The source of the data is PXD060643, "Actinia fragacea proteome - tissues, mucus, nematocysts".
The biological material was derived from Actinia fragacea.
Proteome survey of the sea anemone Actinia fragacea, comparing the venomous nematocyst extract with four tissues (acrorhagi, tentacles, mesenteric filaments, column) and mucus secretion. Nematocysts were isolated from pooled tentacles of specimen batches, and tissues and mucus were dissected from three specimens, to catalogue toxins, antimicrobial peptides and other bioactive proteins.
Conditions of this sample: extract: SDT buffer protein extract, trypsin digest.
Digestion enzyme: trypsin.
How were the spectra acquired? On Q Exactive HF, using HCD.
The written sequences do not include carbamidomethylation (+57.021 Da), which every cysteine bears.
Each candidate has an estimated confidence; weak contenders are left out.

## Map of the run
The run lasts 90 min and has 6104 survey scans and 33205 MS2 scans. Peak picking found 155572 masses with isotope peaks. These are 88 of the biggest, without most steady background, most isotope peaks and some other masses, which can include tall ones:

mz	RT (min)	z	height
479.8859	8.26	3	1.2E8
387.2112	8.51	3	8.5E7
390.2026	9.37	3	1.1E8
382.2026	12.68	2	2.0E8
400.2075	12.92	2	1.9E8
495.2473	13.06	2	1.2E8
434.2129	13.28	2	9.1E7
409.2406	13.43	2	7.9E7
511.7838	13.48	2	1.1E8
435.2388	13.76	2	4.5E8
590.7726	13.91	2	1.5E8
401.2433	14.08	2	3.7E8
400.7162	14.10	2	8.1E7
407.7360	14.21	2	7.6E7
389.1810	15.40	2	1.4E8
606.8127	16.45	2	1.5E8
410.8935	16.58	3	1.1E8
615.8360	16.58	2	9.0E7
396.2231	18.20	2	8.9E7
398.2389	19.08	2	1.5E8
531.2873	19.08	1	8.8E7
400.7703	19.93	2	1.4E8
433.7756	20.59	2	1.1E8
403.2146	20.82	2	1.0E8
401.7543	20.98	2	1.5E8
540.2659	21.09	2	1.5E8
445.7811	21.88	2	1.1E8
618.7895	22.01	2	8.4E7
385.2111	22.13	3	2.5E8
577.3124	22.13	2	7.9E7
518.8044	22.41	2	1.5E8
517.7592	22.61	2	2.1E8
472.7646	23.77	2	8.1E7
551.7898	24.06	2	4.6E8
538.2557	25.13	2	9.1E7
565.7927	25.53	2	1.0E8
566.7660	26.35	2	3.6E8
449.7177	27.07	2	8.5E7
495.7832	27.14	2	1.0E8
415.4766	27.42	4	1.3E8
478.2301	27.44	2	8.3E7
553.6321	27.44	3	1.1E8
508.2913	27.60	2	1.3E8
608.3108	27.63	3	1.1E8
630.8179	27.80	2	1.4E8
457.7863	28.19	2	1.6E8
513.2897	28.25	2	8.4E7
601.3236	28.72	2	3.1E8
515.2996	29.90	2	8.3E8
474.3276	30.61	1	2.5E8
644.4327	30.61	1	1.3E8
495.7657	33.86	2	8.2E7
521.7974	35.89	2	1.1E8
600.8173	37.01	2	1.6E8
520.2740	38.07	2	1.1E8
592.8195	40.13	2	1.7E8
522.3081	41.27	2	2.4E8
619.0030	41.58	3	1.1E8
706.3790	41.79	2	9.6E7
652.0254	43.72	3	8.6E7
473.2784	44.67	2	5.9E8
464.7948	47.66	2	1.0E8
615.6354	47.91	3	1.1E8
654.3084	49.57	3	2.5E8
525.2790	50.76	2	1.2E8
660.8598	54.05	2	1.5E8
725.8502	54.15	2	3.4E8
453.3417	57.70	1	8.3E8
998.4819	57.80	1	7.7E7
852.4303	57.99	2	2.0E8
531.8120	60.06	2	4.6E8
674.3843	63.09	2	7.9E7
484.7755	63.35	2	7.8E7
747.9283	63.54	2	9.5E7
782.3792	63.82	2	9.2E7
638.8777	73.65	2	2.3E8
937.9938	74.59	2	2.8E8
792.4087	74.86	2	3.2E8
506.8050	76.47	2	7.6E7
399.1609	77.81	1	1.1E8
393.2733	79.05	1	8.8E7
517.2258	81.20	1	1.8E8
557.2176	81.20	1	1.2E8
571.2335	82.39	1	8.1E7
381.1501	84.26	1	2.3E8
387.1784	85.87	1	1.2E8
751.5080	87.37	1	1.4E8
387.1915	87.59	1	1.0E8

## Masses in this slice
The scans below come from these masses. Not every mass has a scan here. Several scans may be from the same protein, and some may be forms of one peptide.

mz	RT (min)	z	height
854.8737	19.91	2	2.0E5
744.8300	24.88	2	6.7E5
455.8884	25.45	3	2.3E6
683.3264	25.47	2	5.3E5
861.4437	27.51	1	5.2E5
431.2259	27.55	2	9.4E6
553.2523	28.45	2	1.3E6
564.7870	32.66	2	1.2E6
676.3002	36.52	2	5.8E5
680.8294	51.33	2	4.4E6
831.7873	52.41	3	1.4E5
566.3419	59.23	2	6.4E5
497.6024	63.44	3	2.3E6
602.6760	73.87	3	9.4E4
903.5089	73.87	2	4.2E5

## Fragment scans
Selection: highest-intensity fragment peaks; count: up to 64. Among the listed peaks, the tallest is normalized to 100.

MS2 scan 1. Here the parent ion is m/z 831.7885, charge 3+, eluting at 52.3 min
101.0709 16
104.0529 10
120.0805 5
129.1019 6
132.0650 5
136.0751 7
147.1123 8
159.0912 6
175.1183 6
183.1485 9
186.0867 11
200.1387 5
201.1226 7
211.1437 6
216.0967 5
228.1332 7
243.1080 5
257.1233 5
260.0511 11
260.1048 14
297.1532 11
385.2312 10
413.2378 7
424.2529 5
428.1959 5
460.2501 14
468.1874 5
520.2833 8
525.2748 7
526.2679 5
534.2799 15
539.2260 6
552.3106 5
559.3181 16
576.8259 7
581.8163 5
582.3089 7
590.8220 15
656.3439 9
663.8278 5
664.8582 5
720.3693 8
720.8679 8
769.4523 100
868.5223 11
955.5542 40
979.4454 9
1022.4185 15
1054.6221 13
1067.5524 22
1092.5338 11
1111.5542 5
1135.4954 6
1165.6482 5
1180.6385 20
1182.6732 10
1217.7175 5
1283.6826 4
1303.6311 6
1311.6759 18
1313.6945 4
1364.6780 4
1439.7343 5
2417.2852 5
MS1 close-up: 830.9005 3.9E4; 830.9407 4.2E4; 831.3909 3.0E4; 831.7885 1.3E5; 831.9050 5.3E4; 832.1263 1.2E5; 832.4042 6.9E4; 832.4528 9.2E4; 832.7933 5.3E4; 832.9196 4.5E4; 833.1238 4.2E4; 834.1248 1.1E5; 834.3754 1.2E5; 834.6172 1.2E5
Identified fragments:
- y1 +K, 147.11
- y4 +NQA, 460.25
- y5 +V, 559.32
- y7 +PI, 769.45
- y7++, 385.23
- y8 +V, 868.52
- y9 +S, 955.55
- y10 +V, 1054.62
- y11 +Q, 1182.67
- b2 +LS, 201.12
- b10, 1067.55
- b10++, 534.28
- b11 +L, 1180.64
- b11++, 590.82
- b12 +M, 1311.68
- b12++, 656.34
- b13 +Q, 1439.73
- b13++, 720.37
- y1-H2O, 129.10
- y2-H2O, 200.14
- y11-NH3, 1165.65
- b10-H2O++, 525.27
- b11-H2O++, 581.82
- b11-NH3++, 582.31
- a12, 1283.68
- internal-PI-CO, 183.15
- internal-PI, 211.14
- internal-SQ, 216.10
- internal-QV, 228.13
- internal-QN, 243.11
- internal-MQ, 260.10
- internal-PIVN, 424.25
- internal-PIVNQ, 552.31
- immonium Q, 101.07
- immonium M, 104.05
- b13++ isotope, 720.87
Proposed peptide: LSQNGNRPTVLMQVSVPIVNQAK, high, 99%
Source protein: Uncharacterized protein LOC116301615 (LOC116301615, A0A6P8IID2, Actinia tenebrosa)

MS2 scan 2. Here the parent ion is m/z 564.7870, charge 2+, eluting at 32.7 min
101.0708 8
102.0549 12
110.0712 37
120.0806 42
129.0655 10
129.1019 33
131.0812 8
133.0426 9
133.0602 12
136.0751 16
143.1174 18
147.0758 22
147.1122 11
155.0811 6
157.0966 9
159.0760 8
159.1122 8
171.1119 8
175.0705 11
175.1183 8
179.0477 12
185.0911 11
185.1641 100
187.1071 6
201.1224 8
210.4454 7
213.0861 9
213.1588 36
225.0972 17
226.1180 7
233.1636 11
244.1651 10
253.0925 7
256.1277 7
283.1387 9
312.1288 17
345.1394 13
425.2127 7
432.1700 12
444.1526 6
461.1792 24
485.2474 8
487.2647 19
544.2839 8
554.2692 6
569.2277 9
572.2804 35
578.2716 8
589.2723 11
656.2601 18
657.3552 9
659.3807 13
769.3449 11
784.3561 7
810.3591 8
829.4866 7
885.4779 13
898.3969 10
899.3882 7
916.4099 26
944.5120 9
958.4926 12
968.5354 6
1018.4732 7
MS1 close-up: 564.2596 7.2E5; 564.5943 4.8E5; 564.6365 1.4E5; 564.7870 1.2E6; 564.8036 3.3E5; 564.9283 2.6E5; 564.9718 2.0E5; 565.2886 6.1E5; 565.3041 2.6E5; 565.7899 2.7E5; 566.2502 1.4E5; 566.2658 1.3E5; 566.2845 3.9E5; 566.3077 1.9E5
Identified fragments:
- y1 +N, 133.06
- y3 +PD, 345.14
- y4 +S, 432.17
- y5 +H, 569.23
- y6 +S, 656.26
- y7 +I, 769.34
- y8 +F, 916.41
- b2 +VI, 213.16
- y8-H2O, 898.40
- y8-NH3, 899.39
- a2, 185.16
- internal-SHS, 312.13
- internal-ISHS, 425.21
- internal-FISH, 485.25
- immonium H, 110.07
- immonium F, 120.08
Proposed peptide: VIFISHSPDN, high, 99%
Source protein: Actin-depolymerizing factor 3-like (LOC116290673, A0A6P8HLX2, Actinia tenebrosa)

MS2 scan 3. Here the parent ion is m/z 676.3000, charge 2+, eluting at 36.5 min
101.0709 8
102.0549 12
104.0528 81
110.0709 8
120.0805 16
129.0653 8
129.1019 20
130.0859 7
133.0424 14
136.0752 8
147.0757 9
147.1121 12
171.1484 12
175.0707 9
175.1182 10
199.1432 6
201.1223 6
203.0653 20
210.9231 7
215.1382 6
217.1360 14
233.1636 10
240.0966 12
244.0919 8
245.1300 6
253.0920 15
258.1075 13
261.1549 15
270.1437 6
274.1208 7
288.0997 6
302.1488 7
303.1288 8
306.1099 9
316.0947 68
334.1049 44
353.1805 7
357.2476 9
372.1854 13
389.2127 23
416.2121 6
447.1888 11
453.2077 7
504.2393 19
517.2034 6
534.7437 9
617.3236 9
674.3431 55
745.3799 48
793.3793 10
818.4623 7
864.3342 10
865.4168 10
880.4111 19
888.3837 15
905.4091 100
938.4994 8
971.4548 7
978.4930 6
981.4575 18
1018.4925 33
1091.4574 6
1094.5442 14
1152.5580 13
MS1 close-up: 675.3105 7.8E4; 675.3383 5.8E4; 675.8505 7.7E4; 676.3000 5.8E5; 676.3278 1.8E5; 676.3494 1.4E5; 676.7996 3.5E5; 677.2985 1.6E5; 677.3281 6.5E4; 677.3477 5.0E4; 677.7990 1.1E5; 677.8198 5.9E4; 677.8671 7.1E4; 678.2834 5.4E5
Identified fragments:
- y1 +K, 147.11
- y3 +GG, 261.15
- y4 +Q, 389.21
- y5 +D, 504.24
- y6 +L, 617.32
- y7 +G, 674.34
- y8 +A, 745.38
- y9 +C, 905.41
- y9++, 453.21
- y10 +I, 1018.49
- b2 +DS, 203.07
- b3 +M, 334.10
- b4 +I, 447.19
- y1-H2O, 129.10
- y1-NH3, 130.09
- y4-NH3, 372.19
- y9-NH3, 888.38
- b3-H2O, 316.09
- a2, 175.07
- a3, 306.11
- internal-AG, 129.07
- internal-MI-CO, 217.14
- internal-DQ, 244.09
- internal-MI, 245.13
- internal-IC, 274.12
- immonium Q, 101.07
- immonium M, 104.05
- immonium C(cam), 133.04
Proposed peptide: DSMICAGLDQGGK, high, 99%
Source protein: Uncharacterized protein LOC116301615 (LOC116301615, A0A6P8IID2, Actinia tenebrosa)

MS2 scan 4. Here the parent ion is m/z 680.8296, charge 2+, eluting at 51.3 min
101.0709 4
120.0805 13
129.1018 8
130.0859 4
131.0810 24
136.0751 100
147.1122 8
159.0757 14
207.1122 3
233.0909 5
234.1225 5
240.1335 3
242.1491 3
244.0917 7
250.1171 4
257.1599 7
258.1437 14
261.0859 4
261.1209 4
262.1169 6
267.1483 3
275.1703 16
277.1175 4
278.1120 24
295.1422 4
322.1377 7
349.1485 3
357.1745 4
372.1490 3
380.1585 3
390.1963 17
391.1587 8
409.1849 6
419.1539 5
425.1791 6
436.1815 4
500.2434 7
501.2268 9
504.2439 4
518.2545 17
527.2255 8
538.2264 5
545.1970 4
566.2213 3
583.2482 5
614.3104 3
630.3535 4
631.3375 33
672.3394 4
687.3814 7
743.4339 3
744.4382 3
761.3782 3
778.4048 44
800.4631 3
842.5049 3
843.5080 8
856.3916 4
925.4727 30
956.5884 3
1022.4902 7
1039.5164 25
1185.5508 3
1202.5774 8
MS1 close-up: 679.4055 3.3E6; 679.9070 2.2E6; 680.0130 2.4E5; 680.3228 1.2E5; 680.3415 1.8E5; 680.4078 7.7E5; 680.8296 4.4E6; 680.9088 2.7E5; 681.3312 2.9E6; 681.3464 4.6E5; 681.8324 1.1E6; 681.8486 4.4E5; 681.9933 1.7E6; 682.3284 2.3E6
Identified fragments:
- y1 +K, 147.11
- y2 +Q, 275.17
- y3 +D, 390.20
- y4 +Q, 518.25
- y5 +L, 631.34
- y6 +F, 778.40
- y7 +F, 925.47
- y8 +N, 1039.52
- y9 +Y, 1202.58
- b2 +SA, 159.08
- b3 +Y, 322.14
- b4 +N, 436.18
- b5 +F, 583.25
- y1-H2O, 129.10
- y1-NH3, 130.09
- y2-H2O, 257.16
- y2-NH3, 258.14
- y4-H2O, 500.24
- y4-NH3, 501.23
- y5-NH3, 614.31
- y6-NH3, 761.38
- y8-NH3, 1022.49
- y9-NH3, 1185.55
- b4-NH3, 419.15
- b5-NH3, 566.22
- a2, 131.08
- internal-NF-CO, 234.12
- internal-LQ, 242.15
- internal-QD, 244.09
- internal-YN-CO, 250.12
- internal-NF, 262.12
- internal-FF-CO, 267.15
- internal-YN, 278.11
- internal-FF, 295.14
- internal-AYN, 349.15
- internal-LQD, 357.17
- internal-QDQ, 372.15
- internal-NFF, 409.18
- internal-YNF, 425.18
- internal-FLQD, 504.24
- immonium Q, 101.07
- immonium F, 120.08
- immonium Y, 136.08
Proposed peptide: SAYNFFLQDQK, high, 99%
Source protein: High mobility group protein B1-like (LOC116304372, A0A6P8IS26, Actinia tenebrosa)

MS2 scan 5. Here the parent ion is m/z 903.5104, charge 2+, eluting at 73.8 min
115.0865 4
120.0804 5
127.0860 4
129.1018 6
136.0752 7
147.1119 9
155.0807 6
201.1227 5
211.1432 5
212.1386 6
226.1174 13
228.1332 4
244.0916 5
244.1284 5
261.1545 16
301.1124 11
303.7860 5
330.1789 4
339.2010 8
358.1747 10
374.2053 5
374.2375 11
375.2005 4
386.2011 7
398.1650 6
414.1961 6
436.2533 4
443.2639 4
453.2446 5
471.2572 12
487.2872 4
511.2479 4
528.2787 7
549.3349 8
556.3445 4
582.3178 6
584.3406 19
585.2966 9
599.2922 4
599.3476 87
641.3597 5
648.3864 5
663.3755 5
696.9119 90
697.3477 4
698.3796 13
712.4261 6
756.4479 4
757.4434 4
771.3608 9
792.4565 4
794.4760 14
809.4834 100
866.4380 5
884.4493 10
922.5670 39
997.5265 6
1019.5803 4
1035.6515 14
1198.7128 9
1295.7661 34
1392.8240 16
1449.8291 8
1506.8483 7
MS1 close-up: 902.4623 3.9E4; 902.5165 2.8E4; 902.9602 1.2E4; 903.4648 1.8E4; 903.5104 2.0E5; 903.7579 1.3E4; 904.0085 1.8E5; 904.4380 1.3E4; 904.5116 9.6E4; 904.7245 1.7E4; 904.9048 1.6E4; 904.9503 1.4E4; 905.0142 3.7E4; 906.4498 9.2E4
Identified fragments:
- y1 +K, 147.11
- y2 +N, 261.15
- y3 +L, 374.24
- y5 +PQ, 599.35
- y6 +L, 712.43
- y7 +P, 809.48
- y8 +L, 922.57
- y9 +L, 1035.65
- y10 +Y, 1198.71
- y11 +P, 1295.77
- y11++, 648.39
- y12 +P, 1392.82
- y12++, 696.91
- y13 +G, 1449.83
- y14 +G, 1506.85
- b5, 414.20
- b6 +P, 511.25
- b8 +PY, 771.36
- b9 +L, 884.45
- b10 +L, 997.53
- y1-H2O, 129.10
- y2-NH3, 244.13
- y5-NH3, 582.32
- y7-NH3, 792.46
- b9-H2O, 866.44
- a5, 386.20
- internal-GP-CO, 127.09
- internal-GP, 155.08
- internal-LP, 211.14
- internal-PQ, 226.12
- internal-LN, 228.13
- internal-LPQ, 339.20
- internal-PPY, 358.17
- internal-PYL, 374.21
- internal-PLPQ, 436.25
- internal-PQLN, 453.24
- internal-PPYL, 471.26
- internal-PYLL, 487.29
- internal-PLPQL, 549.33
- internal-PPYLL, 584.34
- internal-PLPQLN, 663.38
- immonium Y, 136.08
Proposed peptide: ADIGGPPYLLPLPQLNK, high, 99%
Source protein: Ester hydrolase C11orf54 homolog (LOC116287052, A0A6P8H9Y2, Actinia tenebrosa)

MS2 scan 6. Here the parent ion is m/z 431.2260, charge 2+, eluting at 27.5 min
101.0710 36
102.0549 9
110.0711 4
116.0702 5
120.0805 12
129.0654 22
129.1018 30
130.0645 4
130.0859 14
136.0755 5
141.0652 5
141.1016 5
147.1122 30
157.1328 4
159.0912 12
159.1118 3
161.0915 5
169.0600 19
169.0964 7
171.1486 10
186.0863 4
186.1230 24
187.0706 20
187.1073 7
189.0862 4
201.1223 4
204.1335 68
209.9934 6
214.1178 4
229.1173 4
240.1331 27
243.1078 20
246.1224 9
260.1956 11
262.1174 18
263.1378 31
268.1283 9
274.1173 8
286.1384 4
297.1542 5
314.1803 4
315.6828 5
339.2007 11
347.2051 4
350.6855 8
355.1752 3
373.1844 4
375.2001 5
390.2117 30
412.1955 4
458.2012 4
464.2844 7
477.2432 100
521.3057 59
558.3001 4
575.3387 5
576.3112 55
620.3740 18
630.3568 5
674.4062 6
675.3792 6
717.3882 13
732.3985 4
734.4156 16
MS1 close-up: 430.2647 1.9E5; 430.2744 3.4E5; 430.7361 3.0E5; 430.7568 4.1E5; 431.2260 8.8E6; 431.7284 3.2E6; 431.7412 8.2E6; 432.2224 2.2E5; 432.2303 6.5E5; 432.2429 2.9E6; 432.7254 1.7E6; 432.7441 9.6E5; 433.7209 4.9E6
Identified fragments:
- y1 +K, 147.11
- y2 +G, 204.13
- y3 +W, 390.21
- y4 +S, 477.24
- y5 +V, 576.31
- y6 +V, 675.38
- y7 +G, 732.40
- b2 +EG, 187.07
- b3 +V, 286.14
- y1-H2O, 129.10
- y1-NH3, 130.09
- y2-H2O, 186.12
- y2-NH3, 187.11
- y3-NH3, 373.18
- y5-H2O, 558.30
- b2-H2O, 169.06
- b3-H2O, 268.13
- a1, 102.05
- internal-SW-CO, 246.12
- internal-SW, 274.12
- immonium W, 159.09
Proposed peptide: EGVVSWGK, high, 99%
Source protein: Uncharacterized protein LOC116301615 (LOC116301615, A0A6P8IID2, Actinia tenebrosa)

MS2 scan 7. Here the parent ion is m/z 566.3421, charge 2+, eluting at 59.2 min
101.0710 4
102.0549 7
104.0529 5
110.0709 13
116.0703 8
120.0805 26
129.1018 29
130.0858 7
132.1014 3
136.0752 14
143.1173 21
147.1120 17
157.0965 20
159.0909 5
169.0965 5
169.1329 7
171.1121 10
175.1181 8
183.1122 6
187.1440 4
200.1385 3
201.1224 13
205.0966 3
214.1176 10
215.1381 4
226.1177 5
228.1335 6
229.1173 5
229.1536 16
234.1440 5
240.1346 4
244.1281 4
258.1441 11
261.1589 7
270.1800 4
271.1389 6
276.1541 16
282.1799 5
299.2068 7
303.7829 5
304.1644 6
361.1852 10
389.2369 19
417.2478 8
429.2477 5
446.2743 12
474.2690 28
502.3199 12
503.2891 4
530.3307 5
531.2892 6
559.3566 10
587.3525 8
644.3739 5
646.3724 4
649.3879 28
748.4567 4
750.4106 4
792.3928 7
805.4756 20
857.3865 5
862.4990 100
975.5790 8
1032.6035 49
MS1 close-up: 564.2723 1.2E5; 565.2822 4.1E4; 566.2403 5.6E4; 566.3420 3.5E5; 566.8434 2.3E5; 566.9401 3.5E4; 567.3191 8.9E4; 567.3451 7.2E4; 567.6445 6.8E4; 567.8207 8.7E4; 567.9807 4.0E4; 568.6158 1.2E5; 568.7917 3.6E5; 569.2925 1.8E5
Identified fragments:
- y1 +K, 147.11
- y2 +E, 276.15
- y3 +I, 389.24
- y4 +L, 502.32
- y5 +F, 649.39
- y6 +V, 748.46
- y7 +G, 805.48
- y8 +G, 862.50
- y9 +L, 975.58
- y10 +G, 1032.60
- b2 +VG, 157.10
- b3 +L, 270.18
- y1-NH3, 130.09
- y2-H2O, 258.14
- a2, 129.10
- internal-GL-CO, 143.12
- internal-GL, 171.11
- internal-GGV, 214.12
- internal-GLG, 228.13
- internal-FL, 261.16
- internal-GVF, 304.16
- internal-GGVF, 361.19
- internal-GVFL, 417.25
- immonium E, 102.05
- immonium F, 120.08
Proposed peptide: VGLGGVFLIEK, high, 99%
Source protein: Ester hydrolase C11orf54 homolog (LOC116287052, A0A6P8H9Y2, Actinia tenebrosa)

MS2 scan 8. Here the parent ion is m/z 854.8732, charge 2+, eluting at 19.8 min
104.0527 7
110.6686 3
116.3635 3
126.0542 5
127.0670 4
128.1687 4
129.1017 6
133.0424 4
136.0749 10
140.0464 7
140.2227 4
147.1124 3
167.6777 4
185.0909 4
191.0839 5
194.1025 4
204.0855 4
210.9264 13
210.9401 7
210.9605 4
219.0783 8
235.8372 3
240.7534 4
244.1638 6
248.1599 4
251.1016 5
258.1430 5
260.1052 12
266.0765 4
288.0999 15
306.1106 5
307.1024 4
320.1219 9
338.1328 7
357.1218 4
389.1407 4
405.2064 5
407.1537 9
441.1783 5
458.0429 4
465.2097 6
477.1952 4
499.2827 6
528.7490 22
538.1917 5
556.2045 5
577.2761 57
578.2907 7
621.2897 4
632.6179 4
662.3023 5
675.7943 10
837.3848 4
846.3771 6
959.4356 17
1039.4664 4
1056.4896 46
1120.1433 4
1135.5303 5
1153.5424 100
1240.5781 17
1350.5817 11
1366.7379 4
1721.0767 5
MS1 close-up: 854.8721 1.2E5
Identified fragments:
- y1 +K, 147.11
- y4 +NSG, 405.21
- y6 +EQ, 662.30
- y9 +PAE, 959.44
- y10 +P, 1056.49
- y10++, 528.75
- y11 +P, 1153.54
- y11++, 577.28
- y12 +S, 1240.58
- b2 +MS, 219.08
- b3 +S, 306.11
- b5 +YS, 556.20
- y1-H2O, 129.10
- y10-NH3, 1039.47
- y11-H2O, 1135.53
- b3-H2O, 288.10
- b5-H2O, 538.19
- a2, 191.08
- internal-SP, 185.09
- internal-SY, 251.10
- internal-SSY-H2O, 320.12
- internal-SSY, 338.13
- immonium M, 104.05
- immonium Y, 136.07
Proposed peptide: MSSYSPPPAEEQNSGK, high, 99%
Source protein: High mobility group protein B1-like (LOC116304372, A0A6P8IS26, Actinia tenebrosa)

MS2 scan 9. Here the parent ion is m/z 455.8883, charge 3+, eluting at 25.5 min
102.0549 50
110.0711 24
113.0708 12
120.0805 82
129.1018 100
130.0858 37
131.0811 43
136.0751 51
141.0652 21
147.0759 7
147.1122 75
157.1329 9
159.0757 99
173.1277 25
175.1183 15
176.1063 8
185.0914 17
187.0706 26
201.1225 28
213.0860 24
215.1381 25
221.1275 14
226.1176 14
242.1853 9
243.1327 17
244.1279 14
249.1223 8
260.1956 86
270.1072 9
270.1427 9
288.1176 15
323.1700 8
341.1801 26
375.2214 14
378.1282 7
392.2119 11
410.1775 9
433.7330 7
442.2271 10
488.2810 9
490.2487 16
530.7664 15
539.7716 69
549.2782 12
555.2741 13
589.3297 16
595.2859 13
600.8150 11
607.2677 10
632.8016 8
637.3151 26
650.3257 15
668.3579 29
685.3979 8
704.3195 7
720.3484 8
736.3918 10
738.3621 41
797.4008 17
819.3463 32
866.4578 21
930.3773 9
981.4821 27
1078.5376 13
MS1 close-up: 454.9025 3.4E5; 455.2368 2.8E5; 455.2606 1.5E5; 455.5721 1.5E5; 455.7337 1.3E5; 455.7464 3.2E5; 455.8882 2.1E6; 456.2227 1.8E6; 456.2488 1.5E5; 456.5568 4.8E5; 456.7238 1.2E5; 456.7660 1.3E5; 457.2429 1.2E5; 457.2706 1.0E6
Identified fragments:
- y1 +K, 147.11
- y2 +L, 260.20
- y3 +D, 375.22
- y4 +D, 490.25
- y5 +F, 637.32
- y6 +T, 738.36
- y7 +K, 866.46
- y7++, 433.73
- y8 +D, 981.48
- y9 +P, 1078.54
- y9++, 539.77
- y11++ +GE, 632.80
- b2 +TG, 159.08
- b3 +E, 288.12
- y1-H2O, 129.10
- y1-NH3, 130.09
- y2-H2O, 242.19
- y6-H2O, 720.35
- y9-H2O++, 530.77
- y10-H2O++, 595.29
- b2-H2O, 141.07
- b3-H2O, 270.11
- a2, 131.08
- internal-PD-CO, 185.09
- internal-GE, 187.07
- internal-PD, 213.09
- internal-TF-CO, 221.13
- internal-DK, 244.13
- internal-TF, 249.12
- internal-PDK, 341.18
- internal-FDD, 378.13
- internal-PDKT, 442.23
- internal-PDKTFD, 704.32
- immonium E, 102.05
- immonium F, 120.08
Proposed peptide: TGEPDKTFDDLK, high, 99%
Source protein: Actin-depolymerizing factor 3-like (LOC116290673, A0A6P8HLX2, Actinia tenebrosa)

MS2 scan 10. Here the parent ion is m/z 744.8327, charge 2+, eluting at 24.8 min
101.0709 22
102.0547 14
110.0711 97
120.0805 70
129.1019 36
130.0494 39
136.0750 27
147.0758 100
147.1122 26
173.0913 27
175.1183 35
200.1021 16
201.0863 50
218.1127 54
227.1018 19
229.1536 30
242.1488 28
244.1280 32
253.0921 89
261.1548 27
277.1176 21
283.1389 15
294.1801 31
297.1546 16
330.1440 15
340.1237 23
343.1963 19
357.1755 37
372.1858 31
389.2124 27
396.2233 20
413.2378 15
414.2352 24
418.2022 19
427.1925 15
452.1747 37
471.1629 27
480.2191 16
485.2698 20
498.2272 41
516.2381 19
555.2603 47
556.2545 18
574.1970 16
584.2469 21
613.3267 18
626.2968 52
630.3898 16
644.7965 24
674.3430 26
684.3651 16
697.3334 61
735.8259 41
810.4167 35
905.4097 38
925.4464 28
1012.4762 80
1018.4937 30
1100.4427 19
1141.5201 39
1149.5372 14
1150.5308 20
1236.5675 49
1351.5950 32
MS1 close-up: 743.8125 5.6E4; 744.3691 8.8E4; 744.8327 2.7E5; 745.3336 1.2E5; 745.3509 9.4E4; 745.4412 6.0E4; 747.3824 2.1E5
Against scan 3, the neutral mass is about 137.07 Da heavier. The peaks in common include scan 3's y1, y3, y4, y7, y9 and y10. Moved by the same mass: scan 3's b2 to 340.12 (b3 here), b3 to 471.16 (b4 here), b4 to 584.25 (b5 here).
Identified fragments:
- y1 +K, 147.11
- y3 +GG, 261.15
- y4 +Q, 389.21
- y7 +GLD, 674.34
- y9 +CA, 905.41
- y10 +I, 1018.49
- y11 +M, 1149.54
- y12 +S, 1236.57
- y13 +D, 1351.60
- b2 +HD, 253.09
- b3 +S, 340.12
- b4 +M, 471.16
- b5 +I, 584.25
- b10, 1100.44
- y1-H2O, 129.10
- y3-NH3, 244.13
- y4-NH3, 372.19
- a5, 556.25
- precursor-H2O++, 735.83
- internal-AGL, 242.15
- internal-LDQ, 357.18
- immonium Q, 101.07
- immonium H, 110.07
Proposed peptide: HDSMICAGLDQGGK, high, 99%
Source protein: Uncharacterized protein LOC116301615 (LOC116301615, A0A6P8IID2, Actinia tenebrosa)

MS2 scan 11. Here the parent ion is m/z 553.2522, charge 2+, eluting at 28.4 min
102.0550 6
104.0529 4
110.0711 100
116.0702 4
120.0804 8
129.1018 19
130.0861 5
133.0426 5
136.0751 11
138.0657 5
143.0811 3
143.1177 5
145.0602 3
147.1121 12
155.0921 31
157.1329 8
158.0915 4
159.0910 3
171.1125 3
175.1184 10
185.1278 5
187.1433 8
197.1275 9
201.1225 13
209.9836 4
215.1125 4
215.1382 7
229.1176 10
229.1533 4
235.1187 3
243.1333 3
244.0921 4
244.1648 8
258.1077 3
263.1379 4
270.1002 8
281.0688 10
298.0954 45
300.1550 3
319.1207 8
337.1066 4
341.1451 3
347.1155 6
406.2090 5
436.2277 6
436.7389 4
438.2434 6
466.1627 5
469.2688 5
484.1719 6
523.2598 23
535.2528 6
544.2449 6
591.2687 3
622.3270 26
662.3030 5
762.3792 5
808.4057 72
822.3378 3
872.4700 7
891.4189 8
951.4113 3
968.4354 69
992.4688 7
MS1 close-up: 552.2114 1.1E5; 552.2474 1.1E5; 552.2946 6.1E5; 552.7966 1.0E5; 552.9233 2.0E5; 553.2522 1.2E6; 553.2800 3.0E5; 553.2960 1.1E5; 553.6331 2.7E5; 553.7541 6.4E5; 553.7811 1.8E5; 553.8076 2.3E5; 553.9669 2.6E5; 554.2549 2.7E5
Identified fragments:
- y1 +R, 175.12
- y4 +GFG, 436.23
- y5 +S, 523.26
- y6 +V, 622.33
- y7 +W, 808.41
- y8 +C, 968.44
- b2 +HC, 298.10
- b3 +W, 484.17
- y1-NH3, 158.09
- y2-NH3, 215.11
- y8-NH3, 951.41
- b3-H2O, 466.16
- a2, 270.10
- precursor-H2O++, 544.24
- internal-SG, 145.06
- internal-CW-CO, 319.12
- internal-CW, 347.12
- immonium H, 110.07
- immonium F, 120.08
- immonium C(cam), 133.04
- immonium W, 159.09
Proposed peptide: HCWVSGFGR, high, 99%
Source protein: Uncharacterized protein LOC116301615 (LOC116301615, A0A6P8IID2, Actinia tenebrosa)

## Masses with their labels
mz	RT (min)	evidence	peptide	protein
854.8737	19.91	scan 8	MSSYSPPPAEEQNSGK	High mobility group protein B1-like (A0A6P8IS26)
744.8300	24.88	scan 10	HDSMICAGLDQGGK	Uncharacterized protein LOC116301615 (A0A6P8IID2)
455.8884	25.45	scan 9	TGEPDKTFDDLK	Actin-depolymerizing factor 3-like (A0A6P8HLX2)
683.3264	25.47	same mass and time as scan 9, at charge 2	TGEPDKTFDDLK	Actin-depolymerizing factor 3-like (A0A6P8HLX2)
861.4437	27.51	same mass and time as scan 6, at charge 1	EGVVSWGK	Uncharacterized protein LOC116301615 (A0A6P8IID2)
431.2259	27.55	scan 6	EGVVSWGK	Uncharacterized protein LOC116301615 (A0A6P8IID2)
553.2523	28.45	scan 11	HCWVSGFGR	Uncharacterized protein LOC116301615 (A0A6P8IID2)
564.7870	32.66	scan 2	VIFISHSPDN	Actin-depolymerizing factor 3-like (A0A6P8HLX2)
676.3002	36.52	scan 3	DSMICAGLDQGGK	Uncharacterized protein LOC116301615 (A0A6P8IID2)
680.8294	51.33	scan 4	SAYNFFLQDQK	High mobility group protein B1-like (A0A6P8IS26)
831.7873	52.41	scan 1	LSQNGNRPTVLMQVSVPIVNQAK	Uncharacterized protein LOC116301615 (A0A6P8IID2)
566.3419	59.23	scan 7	VGLGGVFLIEK	Ester hydrolase C11orf54 homolog (A0A6P8H9Y2)
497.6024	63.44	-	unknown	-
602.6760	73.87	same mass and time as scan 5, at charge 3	ADIGGPPYLLPLPQLNK	Ester hydrolase C11orf54 homolog (A0A6P8H9Y2)
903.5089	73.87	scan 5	ADIGGPPYLLPLPQLNK	Ester hydrolase C11orf54 homolog (A0A6P8H9Y2)

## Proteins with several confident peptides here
- Scans 1, 3, 6, 10 and 11: 5 peptides of Uncharacterized protein LOC116301615 (LOC116301615, A0A6P8IID2, Actinia tenebrosa). These scans cover residues 878-909, 955-962 and 1263-1276 of its 1655 residues.
- Scans 2 and 9: 2 peptides of Actin-depolymerizing factor 3-like (LOC116290673, A0A6P8HLX2, Actinia tenebrosa). These scans cover residues 44-55 and 83-92 of its 144 residues.
- Scans 4 and 8: 2 peptides of High mobility group protein B1-like (LOC116304372, A0A6P8IS26, Actinia tenebrosa). These scans cover residues 17-27 and 77-92 of its 196 residues.
- Scans 5 and 7: 2 peptides of Ester hydrolase C11orf54 homolog (LOC116287052, A0A6P8H9Y2, Actinia tenebrosa). These scans cover residues 70-86 and 208-218 of its 321 residues.